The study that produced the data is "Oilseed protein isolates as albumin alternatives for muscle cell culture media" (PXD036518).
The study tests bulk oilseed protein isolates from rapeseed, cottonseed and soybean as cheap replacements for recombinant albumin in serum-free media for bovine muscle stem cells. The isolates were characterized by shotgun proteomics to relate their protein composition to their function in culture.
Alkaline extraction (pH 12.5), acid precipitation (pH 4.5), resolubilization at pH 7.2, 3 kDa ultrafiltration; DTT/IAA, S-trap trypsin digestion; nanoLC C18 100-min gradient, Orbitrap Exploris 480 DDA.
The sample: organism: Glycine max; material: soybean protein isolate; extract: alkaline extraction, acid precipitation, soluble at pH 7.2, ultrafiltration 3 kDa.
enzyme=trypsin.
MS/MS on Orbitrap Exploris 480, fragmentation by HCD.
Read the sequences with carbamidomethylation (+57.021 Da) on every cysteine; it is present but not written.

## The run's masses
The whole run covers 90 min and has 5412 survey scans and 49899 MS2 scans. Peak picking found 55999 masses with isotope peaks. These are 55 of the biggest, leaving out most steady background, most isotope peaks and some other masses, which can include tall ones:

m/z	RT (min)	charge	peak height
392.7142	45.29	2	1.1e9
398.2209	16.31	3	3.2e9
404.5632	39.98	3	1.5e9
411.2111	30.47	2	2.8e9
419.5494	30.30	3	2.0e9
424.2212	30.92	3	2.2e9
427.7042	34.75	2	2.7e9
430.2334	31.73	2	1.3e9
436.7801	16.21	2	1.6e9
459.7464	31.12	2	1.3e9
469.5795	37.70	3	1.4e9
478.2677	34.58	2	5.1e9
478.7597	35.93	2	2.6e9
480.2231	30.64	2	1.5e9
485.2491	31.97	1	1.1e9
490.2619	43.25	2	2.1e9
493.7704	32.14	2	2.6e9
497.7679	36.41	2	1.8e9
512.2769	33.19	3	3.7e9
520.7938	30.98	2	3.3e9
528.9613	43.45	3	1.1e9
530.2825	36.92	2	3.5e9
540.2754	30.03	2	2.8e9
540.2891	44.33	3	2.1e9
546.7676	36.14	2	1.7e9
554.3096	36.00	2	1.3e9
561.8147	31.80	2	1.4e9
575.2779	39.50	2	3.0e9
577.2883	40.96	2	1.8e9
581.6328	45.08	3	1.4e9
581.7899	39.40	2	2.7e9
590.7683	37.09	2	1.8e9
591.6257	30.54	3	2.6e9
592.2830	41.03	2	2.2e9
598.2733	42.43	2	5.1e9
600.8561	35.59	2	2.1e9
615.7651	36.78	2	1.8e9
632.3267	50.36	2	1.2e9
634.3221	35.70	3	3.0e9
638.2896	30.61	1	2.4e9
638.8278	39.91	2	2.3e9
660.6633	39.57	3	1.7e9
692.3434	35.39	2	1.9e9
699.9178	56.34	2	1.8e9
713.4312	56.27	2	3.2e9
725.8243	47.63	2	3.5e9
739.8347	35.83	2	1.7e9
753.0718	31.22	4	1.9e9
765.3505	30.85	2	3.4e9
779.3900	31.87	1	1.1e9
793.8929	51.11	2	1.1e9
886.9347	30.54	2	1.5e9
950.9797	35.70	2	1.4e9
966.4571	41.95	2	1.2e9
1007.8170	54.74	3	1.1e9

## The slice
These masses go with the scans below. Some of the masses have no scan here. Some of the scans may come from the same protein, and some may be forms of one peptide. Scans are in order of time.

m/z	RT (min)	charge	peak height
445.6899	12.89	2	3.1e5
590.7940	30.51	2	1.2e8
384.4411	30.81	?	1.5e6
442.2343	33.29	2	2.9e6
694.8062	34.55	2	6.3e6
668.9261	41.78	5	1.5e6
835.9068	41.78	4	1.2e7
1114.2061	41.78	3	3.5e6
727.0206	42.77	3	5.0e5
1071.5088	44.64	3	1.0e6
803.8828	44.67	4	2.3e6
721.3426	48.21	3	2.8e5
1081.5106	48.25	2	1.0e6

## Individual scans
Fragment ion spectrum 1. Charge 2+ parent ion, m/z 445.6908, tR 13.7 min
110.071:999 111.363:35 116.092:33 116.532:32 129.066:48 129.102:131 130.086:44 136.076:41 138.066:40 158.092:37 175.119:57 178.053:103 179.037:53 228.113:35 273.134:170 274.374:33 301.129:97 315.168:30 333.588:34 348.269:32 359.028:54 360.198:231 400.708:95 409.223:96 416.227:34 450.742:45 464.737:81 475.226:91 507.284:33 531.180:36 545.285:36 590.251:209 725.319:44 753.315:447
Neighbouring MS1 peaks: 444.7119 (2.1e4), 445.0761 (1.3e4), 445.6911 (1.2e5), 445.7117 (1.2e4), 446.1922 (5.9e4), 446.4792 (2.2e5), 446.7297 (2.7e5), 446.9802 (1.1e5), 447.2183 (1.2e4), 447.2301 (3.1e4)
Peak labels: imm H (110.071), imm Y (136.076), y1-NH3 (158.092), y1 (175.119), a2 (273.134), b2 (301.129), y3 (360.198), y4 (475.226), b4 (531.180), y5 (590.251), y6 (753.315)
Likeliest peptide: HYDDQGR
Confidence in the match: 0.99
Alternatives: -
Protein: Dehydrin (GLYMA_09G185500, K7LEQ5)

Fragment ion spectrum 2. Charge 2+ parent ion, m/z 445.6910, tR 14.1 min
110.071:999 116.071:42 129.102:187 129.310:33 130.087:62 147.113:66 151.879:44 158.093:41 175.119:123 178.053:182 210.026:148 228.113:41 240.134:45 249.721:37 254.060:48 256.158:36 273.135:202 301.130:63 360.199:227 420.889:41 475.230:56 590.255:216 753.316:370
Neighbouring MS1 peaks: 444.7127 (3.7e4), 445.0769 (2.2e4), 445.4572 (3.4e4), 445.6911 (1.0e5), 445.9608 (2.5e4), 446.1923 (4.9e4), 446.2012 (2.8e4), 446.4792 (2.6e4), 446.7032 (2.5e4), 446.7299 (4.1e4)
Same precursor as scan 1 and at about the same time. Recurring here: that scan's b2, y1, y3, y4, y5 and y6.
Peak labels: imm H (110.071), y1-NH3 (158.093), y1 (175.119), a2 (273.135), b2 (301.130), y3 (360.199), y4 (475.230), y5 (590.255), y6 (753.316)
Likeliest peptide: HYDDQGR
Confidence in the match: 0.99
Alternatives: -
Protein: Dehydrin (GLYMA_09G185500, K7LEQ5)

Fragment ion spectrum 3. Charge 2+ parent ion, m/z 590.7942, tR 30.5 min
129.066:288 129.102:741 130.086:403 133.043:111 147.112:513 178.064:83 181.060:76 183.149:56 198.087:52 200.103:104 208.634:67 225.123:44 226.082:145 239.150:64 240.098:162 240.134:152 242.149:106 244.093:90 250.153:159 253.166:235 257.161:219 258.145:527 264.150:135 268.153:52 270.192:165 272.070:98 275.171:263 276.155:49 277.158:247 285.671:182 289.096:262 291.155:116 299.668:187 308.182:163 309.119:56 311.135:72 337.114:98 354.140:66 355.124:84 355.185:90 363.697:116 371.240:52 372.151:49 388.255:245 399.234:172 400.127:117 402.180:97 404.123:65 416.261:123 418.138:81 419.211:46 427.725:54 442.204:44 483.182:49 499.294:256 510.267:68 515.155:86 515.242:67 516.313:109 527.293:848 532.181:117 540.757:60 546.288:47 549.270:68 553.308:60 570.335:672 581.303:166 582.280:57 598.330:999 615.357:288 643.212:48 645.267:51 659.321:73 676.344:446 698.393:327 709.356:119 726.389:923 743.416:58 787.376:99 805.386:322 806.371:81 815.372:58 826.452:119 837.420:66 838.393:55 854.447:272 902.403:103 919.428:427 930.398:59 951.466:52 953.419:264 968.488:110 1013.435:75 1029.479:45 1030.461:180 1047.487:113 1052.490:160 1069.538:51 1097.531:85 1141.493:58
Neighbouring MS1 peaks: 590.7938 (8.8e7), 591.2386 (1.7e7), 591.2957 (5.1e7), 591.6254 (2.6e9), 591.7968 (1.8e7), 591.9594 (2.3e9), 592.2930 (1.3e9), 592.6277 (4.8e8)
Peak labels: y1-H2O (129.102), y1-NH3 (130.086), y1 (147.112), y2-H2O (258.145), y2 (276.155), y5 (546.288), precursor-NH3^2+ (582.280), y6 (709.356), b7 (806.371), y7 (838.393), y8 (953.419), y9 (1052.490)
Likeliest peptide: KVDEYGNVEK
Confidence in the match: 0.90
Alternatives: -
Protein: Dehydrin (GLYMA_09G185500, K7LEQ5)

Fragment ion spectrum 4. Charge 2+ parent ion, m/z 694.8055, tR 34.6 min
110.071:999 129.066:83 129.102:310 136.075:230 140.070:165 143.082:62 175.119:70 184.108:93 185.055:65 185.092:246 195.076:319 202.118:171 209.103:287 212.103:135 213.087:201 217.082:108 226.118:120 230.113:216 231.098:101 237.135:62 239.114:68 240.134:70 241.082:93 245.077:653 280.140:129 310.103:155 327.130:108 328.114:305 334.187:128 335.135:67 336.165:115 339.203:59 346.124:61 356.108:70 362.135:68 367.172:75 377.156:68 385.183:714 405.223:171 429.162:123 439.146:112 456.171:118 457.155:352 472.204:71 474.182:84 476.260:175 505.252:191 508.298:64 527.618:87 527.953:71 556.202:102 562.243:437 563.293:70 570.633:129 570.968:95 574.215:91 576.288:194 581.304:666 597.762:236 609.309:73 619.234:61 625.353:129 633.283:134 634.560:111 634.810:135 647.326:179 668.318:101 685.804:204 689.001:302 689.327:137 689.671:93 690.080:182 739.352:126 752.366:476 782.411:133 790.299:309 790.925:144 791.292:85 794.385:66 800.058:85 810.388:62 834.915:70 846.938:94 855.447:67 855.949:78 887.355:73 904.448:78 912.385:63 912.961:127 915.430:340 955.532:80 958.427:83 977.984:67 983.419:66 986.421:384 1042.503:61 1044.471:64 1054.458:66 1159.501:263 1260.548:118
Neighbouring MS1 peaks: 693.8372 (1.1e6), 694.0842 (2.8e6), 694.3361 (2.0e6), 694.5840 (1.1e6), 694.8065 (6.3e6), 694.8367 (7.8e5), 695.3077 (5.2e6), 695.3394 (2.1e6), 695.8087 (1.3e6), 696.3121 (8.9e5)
Peak labels: imm H (110.071), imm Y (136.075), int(AA) (143.082), a2 (202.118), int(HA) (209.103), b2-H2O (212.103), b2-NH3 (213.087), int(TD) (217.082), b2 (230.113), int(VH) (237.135), int(DE) (245.077), int(HAA) (280.140), b3-H2O (327.130), b3-NH3 (328.114), int(PVH) (334.187), int(YGN) (335.135), int(TDE) (346.124), y4-H2O (367.172), y4 (385.183), int(PVHA) (405.223), b4-H2O (456.171), b4-NH3 (457.155), b4 (474.182), int(PVHAA) (476.260), b10-H2O^2+ (562.243), y6-H2O (563.293), y6 (581.304), b11-H2O^2+ (597.762), b5-H2O (619.234), b12-H2O^2+ (633.283), precursor-H2O^2+ (685.804), y8 (752.366), b7-H2O (790.299), b8-H2O (887.355), y9 (915.430), b9-H2O (986.421), y10 (1044.471), y11 (1159.501), y12 (1260.548)
Likeliest peptide: QTDEYGNPVHAAS
Confidence in the match: 0.99
Alternatives: -
Protein: Dehydrin (GLYMA_09G185500, K7LEQ5)

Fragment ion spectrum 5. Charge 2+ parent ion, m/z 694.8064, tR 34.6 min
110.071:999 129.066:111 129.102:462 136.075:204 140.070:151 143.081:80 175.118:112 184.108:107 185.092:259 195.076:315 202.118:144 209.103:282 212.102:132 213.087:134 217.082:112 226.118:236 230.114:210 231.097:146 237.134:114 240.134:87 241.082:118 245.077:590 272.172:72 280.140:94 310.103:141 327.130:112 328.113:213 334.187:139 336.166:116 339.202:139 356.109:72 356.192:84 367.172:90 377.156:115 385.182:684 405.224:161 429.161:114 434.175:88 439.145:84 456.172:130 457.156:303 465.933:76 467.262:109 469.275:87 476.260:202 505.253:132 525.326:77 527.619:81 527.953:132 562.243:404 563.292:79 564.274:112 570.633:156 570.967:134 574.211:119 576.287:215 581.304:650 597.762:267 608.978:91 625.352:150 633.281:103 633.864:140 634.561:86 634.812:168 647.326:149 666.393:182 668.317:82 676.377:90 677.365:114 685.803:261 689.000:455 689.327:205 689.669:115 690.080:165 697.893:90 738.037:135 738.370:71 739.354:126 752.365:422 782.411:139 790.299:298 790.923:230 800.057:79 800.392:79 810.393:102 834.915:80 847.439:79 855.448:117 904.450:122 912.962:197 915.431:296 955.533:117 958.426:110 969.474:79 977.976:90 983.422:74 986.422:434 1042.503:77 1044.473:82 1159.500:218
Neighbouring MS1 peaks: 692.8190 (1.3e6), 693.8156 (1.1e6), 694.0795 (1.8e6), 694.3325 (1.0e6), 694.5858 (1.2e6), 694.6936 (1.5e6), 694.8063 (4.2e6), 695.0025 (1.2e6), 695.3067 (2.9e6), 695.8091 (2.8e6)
The same precursor as scan 4 and at about the same time. Shared peaks include that scan's b2, y4, y6, y8, y9, y10 and y11.
Peak labels: imm H (110.071), imm Y (136.075), a2 (202.118), b2-H2O (212.102), b2-NH3 (213.087), b2 (230.114), int(HAA) (280.140), b3-H2O (327.130), b3-NH3 (328.113), int(PVH) (334.187), y4-H2O (367.172), y4 (385.182), int(PVHA) (405.224), b4-H2O (456.172), b4-NH3 (457.156), int(PVHAA) (476.260), b10-H2O^2+ (562.243), y6-H2O (563.292), y6 (581.304), b11-H2O^2+ (597.762), b12-H2O^2+ (633.281), precursor-H2O^2+ (685.803), y8 (752.365), b7-H2O (790.299), y9 (915.431), b9-H2O (986.422), y10 (1044.473), y11 (1159.500)
Likeliest peptide: QTDEYGNPVHAAS
Confidence in the match: 0.99
Alternatives: -
Protein: Dehydrin (GLYMA_09G185500, K7LEQ5)

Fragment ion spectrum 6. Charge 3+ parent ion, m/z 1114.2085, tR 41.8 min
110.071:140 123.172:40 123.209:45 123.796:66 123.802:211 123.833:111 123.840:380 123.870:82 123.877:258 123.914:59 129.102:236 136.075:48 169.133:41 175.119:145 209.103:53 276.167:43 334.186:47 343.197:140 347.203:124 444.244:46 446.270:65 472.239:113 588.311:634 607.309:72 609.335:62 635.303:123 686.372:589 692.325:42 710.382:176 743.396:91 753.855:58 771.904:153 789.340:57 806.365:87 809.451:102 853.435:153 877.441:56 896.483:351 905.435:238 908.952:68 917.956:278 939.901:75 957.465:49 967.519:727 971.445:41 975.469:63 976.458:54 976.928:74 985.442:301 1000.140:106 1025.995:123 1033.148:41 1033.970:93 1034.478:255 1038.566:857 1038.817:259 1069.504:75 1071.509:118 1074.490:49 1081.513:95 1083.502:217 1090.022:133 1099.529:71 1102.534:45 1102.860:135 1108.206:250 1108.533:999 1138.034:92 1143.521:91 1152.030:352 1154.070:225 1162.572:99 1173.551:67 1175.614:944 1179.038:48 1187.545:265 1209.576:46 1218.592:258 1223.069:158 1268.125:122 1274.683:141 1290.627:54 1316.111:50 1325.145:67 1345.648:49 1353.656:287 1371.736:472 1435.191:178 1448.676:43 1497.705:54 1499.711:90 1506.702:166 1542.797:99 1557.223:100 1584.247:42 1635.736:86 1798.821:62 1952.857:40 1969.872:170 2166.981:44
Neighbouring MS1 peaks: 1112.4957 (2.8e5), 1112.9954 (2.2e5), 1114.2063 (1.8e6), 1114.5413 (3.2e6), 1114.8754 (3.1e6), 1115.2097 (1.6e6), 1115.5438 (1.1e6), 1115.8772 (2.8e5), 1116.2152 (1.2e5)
Peak labels: imm H (110.071), imm Y (136.075), y1 (175.119), int(HA) (209.103), y2 (276.167), int(PVH) (334.186), b3 (343.197), y3 (347.203), a4 (444.244), y4 (446.270), b4 (472.239), y11^2+ (588.311), a5 (607.309), y5 (609.335), b5 (635.303), y13^2+ (686.372), b6 (692.325), y6 (710.382), y14^2+ (743.396), b13^2+ (753.855), y15^2+ (771.904), b7-NH3 (789.340), b7 (806.365), y7 (809.451), y16^2+ (853.435), a8 (877.441), y8 (896.483), b8 (905.435), y17-H2O^2+ (908.952), y17^2+ (917.956), y9 (967.519), y18^2+ (975.469), b17-NH3^2+ (976.928), b17^2+ (985.442), y27^3+ (1000.140), y19^2+ (1025.995), b18^2+ (1033.970), b9 (1034.478), y10 (1038.566), y29^3+ (1071.509), b19-H2O^2+ (1074.490), y20-NH3^2+ (1081.513), b19^2+ (1083.502), y20^2+ (1090.022), precursor-H2O^3+ (1108.206), precursor-NH3^3+ (1108.533), b20-NH3^2+ (1143.521), b20^2+ (1152.030), y21^2+ (1154.070), b10 (1162.572), y11 (1175.614), b21-NH3^2+ (1179.038), b21^2+ (1187.545), y22-H2O^2+ (1209.576), y22^2+ (1218.592), b22^2+ (1223.069), y23^2+ (1268.125), y12 (1274.683), b11 (1290.627), b24^2+ (1316.111), y24^2+ (1325.145), y25^2+ (1353.656), y13 (1371.736), y26^2+ (1435.191), b27^2+ (1497.705), y27^2+ (1499.711), b13 (1506.702), y15 (1542.797), y28^2+ (1557.223), b14 (1635.736), b15 (1798.821), b17-NH3 (1952.857), b17 (1969.872)
Likeliest peptide: KVDEYGNVEKQTDEYGNPVHAASVTYVATR
Confidence in the match: 0.99
Alternatives: -
Protein: Dehydrin (GLYMA_09G185500, K7LEQ5)

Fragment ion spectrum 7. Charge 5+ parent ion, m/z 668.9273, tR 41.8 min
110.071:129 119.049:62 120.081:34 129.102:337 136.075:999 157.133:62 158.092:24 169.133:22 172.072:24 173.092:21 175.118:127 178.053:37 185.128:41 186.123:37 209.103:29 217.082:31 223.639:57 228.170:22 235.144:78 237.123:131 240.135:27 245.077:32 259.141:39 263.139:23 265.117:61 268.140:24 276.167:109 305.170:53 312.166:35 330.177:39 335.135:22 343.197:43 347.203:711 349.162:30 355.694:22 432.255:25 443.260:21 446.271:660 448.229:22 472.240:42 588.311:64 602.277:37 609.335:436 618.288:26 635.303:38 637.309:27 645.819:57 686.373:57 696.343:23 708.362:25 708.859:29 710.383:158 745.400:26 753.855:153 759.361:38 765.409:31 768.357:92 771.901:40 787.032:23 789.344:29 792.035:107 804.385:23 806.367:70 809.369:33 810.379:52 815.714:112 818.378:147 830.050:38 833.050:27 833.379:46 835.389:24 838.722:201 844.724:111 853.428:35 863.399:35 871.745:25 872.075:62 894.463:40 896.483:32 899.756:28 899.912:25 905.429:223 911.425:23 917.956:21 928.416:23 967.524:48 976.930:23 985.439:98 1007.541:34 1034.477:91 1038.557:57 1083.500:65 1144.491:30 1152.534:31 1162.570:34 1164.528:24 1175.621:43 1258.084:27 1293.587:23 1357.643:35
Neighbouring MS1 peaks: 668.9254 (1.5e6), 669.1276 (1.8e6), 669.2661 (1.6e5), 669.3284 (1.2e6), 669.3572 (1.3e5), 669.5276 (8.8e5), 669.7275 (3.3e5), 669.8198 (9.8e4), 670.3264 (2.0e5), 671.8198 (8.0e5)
The same neutral mass as scan 6, at another charge and at about the same time. The peaks in common include scan 6's y9, y10, y11, y11^2+, y13^2+, y15^2+, y16^2+ and y17^2+.
Peak labels: imm H (110.071), imm Y (136.075), y1-NH3 (158.092), int(GN) (172.072), int(AT) (173.092), y1 (175.118), int(HA) (209.103), int(TD) (217.082), y4^2+ (223.639), b2 (228.170), int(YV-CO) (235.144), int(TY-CO) (237.123), int(DE) (245.077), y2-NH3 (259.141), int(YV) (263.139), int(TY) (265.117), y2 (276.167), y5^2+ (305.170), y3-NH3 (330.177), int(YGN) (335.135), b3 (343.197), y3 (347.203), y6^2+ (355.694), y4 (446.271), int(NPVH) (448.229), b4 (472.240), y11^2+ (588.311), y5 (609.335), b5 (635.303), b11-NH3^2+ (637.309), b11^2+ (645.819), y13^2+ (686.373), b12^2+ (696.343), y6 (710.383), b13^2+ (753.855), b20^3+ (768.357), y15^2+ (771.901), b7-NH3 (789.344), b21^3+ (792.035), b7 (806.367), b14-H2O^2+ (809.369), b22^3+ (815.714), b14^2+ (818.378), b23^3+ (844.724), y16^2+ (853.428), y8 (896.483), b15^2+ (899.912), b8 (905.429), b25^3+ (911.425), y17^2+ (917.956), b16^2+ (928.416), y9 (967.524), b17-NH3^2+ (976.930), b17^2+ (985.439), b9 (1034.477), y10 (1038.557), b19^2+ (1083.500), b10 (1162.570), y11 (1175.621), b25-H2O^2+ (1357.643)
Likeliest peptide: KVDEYGNVEKQTDEYGNPVHAASVTYVATR
Confidence in the match: 0.99
Alternatives: -
Protein: Dehydrin (GLYMA_09G185500, K7LEQ5)

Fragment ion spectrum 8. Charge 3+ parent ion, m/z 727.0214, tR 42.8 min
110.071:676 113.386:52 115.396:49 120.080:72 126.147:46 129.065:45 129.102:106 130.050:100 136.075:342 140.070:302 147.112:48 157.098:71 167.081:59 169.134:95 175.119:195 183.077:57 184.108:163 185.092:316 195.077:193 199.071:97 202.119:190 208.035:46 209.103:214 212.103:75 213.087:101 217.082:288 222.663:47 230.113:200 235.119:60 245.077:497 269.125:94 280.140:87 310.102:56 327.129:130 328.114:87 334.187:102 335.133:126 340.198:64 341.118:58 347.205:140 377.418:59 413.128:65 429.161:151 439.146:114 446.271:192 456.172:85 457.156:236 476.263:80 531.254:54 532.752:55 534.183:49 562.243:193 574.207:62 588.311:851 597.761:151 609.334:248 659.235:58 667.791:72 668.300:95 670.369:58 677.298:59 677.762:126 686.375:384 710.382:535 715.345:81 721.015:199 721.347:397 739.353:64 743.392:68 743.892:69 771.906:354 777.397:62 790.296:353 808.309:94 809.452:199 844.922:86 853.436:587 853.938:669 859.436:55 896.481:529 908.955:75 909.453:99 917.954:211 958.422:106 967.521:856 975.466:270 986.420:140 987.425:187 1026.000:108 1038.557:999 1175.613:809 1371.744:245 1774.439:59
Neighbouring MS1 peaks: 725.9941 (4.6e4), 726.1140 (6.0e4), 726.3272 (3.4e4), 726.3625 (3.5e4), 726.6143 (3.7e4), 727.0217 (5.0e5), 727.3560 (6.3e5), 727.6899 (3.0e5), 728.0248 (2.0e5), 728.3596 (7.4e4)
Against scan 5, the neutral mass is about 790.44 Da heavier. Recurring here: scan 5's b2. Shifted by that mass: scan 5's y4 to 1175.613 (y11 here), y6 to 1371.744 (y13 here).
Peak labels: imm H (110.071), imm Y (136.075), y1 (175.119), int(TD-H2O) (199.071), a2 (202.119), int(HA) (209.103), b2-H2O (212.103), b2-NH3 (213.087), int(TD) (217.082), b2 (230.113), int(DE) (245.077), int(GNP) (269.125), int(HAA) (280.140), b3-H2O (327.129), b3-NH3 (328.114), int(PVH) (334.187), int(YGN) (335.133), y3 (347.205), y4 (446.271), b4-H2O (456.172), b4-NH3 (457.156), int(PVHAA) (476.263), b10-H2O^2+ (562.243), y11^2+ (588.311), b11-H2O^2+ (597.761), y5 (609.334), y13^2+ (686.375), y6 (710.382), precursor-H2O^3+ (721.015), precursor-NH3^3+ (721.347), y14^2+ (743.392), y14^2+ iso1 (743.892), y15^2+ (771.906), b7-H2O (790.296), b7 (808.309), y7 (809.452), y16-NH3^2+ (844.922), y16^2+ (853.436), y16^2+ iso1 (853.938), y8 (896.481), y17-H2O^2+ (908.955), y17-NH3^2+ (909.453), y17^2+ (917.954), y9 (967.521), y18^2+ (975.466), b9-H2O (986.420), y19^2+ (1026.000), y10 (1038.557), y11 (1175.613), y13 (1371.744)
Likeliest peptide: QTDEYGNPVHAASVTYVATR
Confidence in the match: 0.90
Alternatives: -
Protein: Dehydrin (GLYMA_09G185500, K7LEQ5)

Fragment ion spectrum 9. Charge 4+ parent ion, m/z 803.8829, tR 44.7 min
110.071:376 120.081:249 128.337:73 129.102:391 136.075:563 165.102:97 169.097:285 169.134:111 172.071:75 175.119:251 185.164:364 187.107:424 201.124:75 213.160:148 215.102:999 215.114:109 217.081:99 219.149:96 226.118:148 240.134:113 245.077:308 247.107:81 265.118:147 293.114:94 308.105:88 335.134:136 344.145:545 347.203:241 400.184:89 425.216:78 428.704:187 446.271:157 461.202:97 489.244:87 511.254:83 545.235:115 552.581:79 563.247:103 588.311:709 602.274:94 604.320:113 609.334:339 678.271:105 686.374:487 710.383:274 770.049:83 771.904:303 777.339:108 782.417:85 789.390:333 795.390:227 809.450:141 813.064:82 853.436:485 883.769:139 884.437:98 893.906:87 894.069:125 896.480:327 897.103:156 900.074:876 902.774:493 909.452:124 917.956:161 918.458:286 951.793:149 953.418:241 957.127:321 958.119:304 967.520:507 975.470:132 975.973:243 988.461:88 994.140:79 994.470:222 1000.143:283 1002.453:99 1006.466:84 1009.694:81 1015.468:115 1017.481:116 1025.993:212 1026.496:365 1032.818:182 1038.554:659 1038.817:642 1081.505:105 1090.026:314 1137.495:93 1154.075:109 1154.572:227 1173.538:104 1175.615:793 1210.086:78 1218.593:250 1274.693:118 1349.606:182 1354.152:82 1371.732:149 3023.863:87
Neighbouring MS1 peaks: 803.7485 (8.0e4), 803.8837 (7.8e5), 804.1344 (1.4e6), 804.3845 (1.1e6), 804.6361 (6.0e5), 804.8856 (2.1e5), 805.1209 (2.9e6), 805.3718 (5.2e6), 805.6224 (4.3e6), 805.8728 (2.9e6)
Against scan 7, this peptide measures about 128.10 Da lighter. Shared peaks include scan 7's y9, y10, y11, y11^2+, y13^2+, y15^2+, y16^2+ and y17^2+. Moved by the same mass: scan 7's b3 to 215.102 (b2 here), b4 to 344.145 (b3 here), b7 to 678.271 (b6 here), b8 to 777.339 (b7 here).
Peak labels: imm H (110.071), imm Y (136.075), y3-H2O^2+ (165.102), int(GN) (172.071), y1 (175.119), a2 (187.107), int(VT) (201.124), b2 (215.102), int(TD) (217.081), int(DE) (245.077), int(TY-H2O) (247.107), int(TY) (265.118), int(EY) (293.114), int(YGN) (335.134), b3 (344.145), y3 (347.203), int(GNVE) (400.184), y4 (446.271), y11^2+ (588.311), y5 (609.334), b6 (678.271), y13^2+ (686.374), y6 (710.383), y15^2+ (771.904), b7 (777.339), y7 (809.450), y16^2+ (853.436), y24^3+ (883.769), y8 (896.480), y25^3+ (902.774), y17-NH3^2+ (909.452), y17^2+ (917.956), y17^2+ iso1 (918.458), y26^3+ (957.127), y9 (967.520), y18^2+ (975.470), y18^2+ iso1 (975.973), y27^3+ (1000.143), y19-NH3^2+ (1017.481), y19^2+ (1025.993), y19^2+ iso1 (1026.496), y10 (1038.554), y20-NH3^2+ (1081.505), y20^2+ (1090.026), y21^2+ (1154.075), y21^2+ iso1 (1154.572), y11 (1175.615), y22-NH3^2+ (1210.086), y22^2+ (1218.593), y12 (1274.693), y13 (1371.732)
Likeliest peptide: VDEYGNVEKQTDEYGNPVHAASVTYVATR
Confidence in the match: 0.99
Alternatives: -
Protein: Dehydrin (GLYMA_09G185500, K7LEQ5)

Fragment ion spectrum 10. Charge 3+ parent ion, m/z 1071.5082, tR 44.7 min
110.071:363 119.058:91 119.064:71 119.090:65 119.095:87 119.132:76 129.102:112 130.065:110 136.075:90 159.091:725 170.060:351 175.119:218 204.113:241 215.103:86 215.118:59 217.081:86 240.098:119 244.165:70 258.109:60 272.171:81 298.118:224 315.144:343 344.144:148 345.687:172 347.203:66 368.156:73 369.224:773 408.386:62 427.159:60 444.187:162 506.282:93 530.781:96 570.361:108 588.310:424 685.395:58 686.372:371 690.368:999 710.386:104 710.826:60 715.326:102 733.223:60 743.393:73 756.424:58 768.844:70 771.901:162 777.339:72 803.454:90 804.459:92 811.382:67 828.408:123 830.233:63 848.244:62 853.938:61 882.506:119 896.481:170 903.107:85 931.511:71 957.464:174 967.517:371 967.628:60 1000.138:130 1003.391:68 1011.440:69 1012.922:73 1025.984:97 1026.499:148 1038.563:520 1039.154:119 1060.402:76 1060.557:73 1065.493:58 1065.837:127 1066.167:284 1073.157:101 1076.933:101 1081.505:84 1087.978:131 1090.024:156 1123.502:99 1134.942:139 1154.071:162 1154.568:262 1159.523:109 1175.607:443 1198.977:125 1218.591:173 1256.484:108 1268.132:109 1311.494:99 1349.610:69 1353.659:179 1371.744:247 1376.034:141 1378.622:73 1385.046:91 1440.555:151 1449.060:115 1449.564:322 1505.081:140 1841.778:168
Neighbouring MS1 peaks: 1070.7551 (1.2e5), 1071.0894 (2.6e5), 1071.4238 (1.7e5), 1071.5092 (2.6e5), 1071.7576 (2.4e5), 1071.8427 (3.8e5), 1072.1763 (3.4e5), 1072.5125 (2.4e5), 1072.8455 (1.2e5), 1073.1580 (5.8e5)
Same neutral mass as scan 9, in a different charge state and at about the same time. Recurring here: scan 9's y13, y13^2+, y15^2+, y19^2+, y20^2+, y21^2+, y22^2+ and y27^3+.
Peak labels: imm H (110.071), imm Y (136.075), y1 (175.119), b2 (215.103), b3 (344.144), y3 (347.203), y11^2+ (588.310), y13^2+ (686.372), y6 (710.386), y14^2+ (743.393), y15^2+ (771.901), b7 (777.339), y8 (896.481), y9 (967.517), y27^3+ (1000.138), y19^2+ (1025.984), y10 (1038.563), precursor-H2O^3+ (1065.493), precursor-NH3^3+ (1065.837), precursor-NH3^3+ iso1 (1066.167), y20-NH3^2+ (1081.505), b19^2+ (1087.978), y20^2+ (1090.024), b20^2+ (1123.502), y21^2+ (1154.071), y21^2+ iso1 (1154.568), y11 (1175.607), y22^2+ (1218.591), y23^2+ (1268.132), y25^2+ (1353.659), y13 (1371.744), b12 (1378.622), b16 (1841.778)
Likeliest peptide: VDEYGNVEKQTDEYGNPVHAASVTYVATR
Confidence in the match: 0.99
Alternatives: -
Protein: Dehydrin (GLYMA_09G185500, K7LEQ5)
Another precursor seems to contribute: WQEQQDEDEDEDEDDEDEQIPSHPPR, 3+, precursor 1070.76. Ions: y2 (272.171), b2 (315.144), y3 (369.224), b3 (444.187), y4 (506.282), y6 (690.368), y7 (803.454), y8 (931.511), y9 (1060.557)

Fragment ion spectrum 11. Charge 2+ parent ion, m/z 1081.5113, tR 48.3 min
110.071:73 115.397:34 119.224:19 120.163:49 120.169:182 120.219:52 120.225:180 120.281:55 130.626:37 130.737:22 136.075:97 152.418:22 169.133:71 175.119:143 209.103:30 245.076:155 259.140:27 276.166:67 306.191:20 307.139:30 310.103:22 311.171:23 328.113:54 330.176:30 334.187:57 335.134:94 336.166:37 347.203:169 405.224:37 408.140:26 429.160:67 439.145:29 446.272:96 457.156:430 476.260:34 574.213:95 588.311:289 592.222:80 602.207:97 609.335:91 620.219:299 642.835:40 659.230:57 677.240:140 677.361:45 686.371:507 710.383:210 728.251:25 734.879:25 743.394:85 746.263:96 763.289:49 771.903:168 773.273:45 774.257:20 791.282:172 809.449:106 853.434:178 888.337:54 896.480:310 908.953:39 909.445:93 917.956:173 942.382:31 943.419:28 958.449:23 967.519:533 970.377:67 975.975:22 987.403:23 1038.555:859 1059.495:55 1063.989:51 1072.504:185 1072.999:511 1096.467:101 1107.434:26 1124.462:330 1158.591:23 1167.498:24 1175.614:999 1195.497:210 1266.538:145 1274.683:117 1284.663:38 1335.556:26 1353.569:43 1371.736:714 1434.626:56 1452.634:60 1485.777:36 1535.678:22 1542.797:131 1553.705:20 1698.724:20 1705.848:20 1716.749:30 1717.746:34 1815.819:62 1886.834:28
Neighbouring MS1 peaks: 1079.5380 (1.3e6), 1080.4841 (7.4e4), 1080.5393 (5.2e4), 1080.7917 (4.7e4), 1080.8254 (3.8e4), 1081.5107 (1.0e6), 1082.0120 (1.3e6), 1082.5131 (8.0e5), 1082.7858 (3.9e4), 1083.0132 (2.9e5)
Compared with scan 8, the neutral mass is about 17.03 Da lighter. The peaks in common include that scan's y11, y11^2+, y13, y13^2+, y14^2+, y15^2+, y16^2+ and y17^2+. Moved by the same mass: scan 8's b7 to 791.282.
Peak labels: imm H (110.071), imm Y (136.075), y1 (175.119), int(HA) (209.103), int(DE) (245.076), y2-NH3 (259.140), y2 (276.166), b3-H2O (310.103), int(NPV) (311.171), b3 (328.113), y3-NH3 (330.176), int(PVH) (334.187), int(YGN) (335.134), y3 (347.203), int(PVHA) (405.224), int(DEY) (408.140), a4 (429.160), b4-H2O (439.145), y4 (446.272), b4 (457.156), int(PVHAA) (476.260), y11^2+ (588.311), a5 (592.222), b5-H2O (602.207), y5 (609.335), b5 (620.219), b6-H2O (659.230), b6 (677.240), y13-H2O^2+ (677.361), y13^2+ (686.371), y6 (710.383), y14-NH3^2+ (734.879), y14^2+ (743.394), a7 (763.289), y15^2+ (771.903), b7-H2O (773.273), b7-NH3 (774.257), b7 (791.282), y7 (809.449), y16^2+ (853.434), b8 (888.337), y8 (896.480), y17-H2O^2+ (908.953), y17-NH3^2+ (909.445), y17^2+ (917.956), y9 (967.519), b9-NH3 (970.377), b9 (987.403), y10 (1038.555), precursor-H2O^2+ (1072.504), precursor-NH3^2+ (1072.999), a10 (1096.467), b10-NH3 (1107.434), b10 (1124.462), y11-NH3 (1158.591), a11 (1167.498), y11 (1175.614), b11 (1195.497), b12 (1266.538), y12 (1274.683), b13-H2O (1335.556), b13 (1353.569), y13 (1371.736), b14-H2O (1434.626), b14 (1452.634), y14 (1485.777), b15-H2O (1535.678), y15 (1542.797), b16-H2O (1698.724), y16 (1705.848), b16 (1716.749), b16 iso1 (1717.746), b17 (1815.819)
Likeliest peptide: (pyro)-QTDEYGNPVHAASVTYVATR
Confidence in the match: 0.99
Alternatives: -
Protein: Dehydrin (GLYMA_09G185500, K7LEQ5)

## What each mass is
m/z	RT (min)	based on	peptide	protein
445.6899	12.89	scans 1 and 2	HYDDQGR	Dehydrin (K7LEQ5)
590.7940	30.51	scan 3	KVDEYGNVEK	Dehydrin (K7LEQ5)
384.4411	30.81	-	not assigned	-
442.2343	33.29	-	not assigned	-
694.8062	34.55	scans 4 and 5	QTDEYGNPVHAAS	Dehydrin (K7LEQ5)
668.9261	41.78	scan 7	KVDEYGNVEKQTDEYGNPVHAASVTYVATR	Dehydrin (K7LEQ5)
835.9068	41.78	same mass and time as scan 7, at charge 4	KVDEYGNVEKQTDEYGNPVHAASVTYVATR	Dehydrin (K7LEQ5)
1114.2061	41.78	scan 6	KVDEYGNVEKQTDEYGNPVHAASVTYVATR	Dehydrin (K7LEQ5)
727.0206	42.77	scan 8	QTDEYGNPVHAASVTYVATR	Dehydrin (K7LEQ5)
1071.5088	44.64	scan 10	VDEYGNVEKQTDEYGNPVHAASVTYVATR	Dehydrin (K7LEQ5)
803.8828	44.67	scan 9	VDEYGNVEKQTDEYGNPVHAASVTYVATR	Dehydrin (K7LEQ5)
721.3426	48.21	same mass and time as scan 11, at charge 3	(pyro)-QTDEYGNPVHAASVTYVATR	Dehydrin (K7LEQ5)
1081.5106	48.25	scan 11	(pyro)-QTDEYGNPVHAASVTYVATR	Dehydrin (K7LEQ5)

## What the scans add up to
- Scans 1, 2, 3, 4, 5, 6, 7, 8, 9, 10 and 11: 6 peptides of Dehydrin (GLYMA_09G185500, K7LEQ5). These scans cover residues 34-70 of its 253 residues.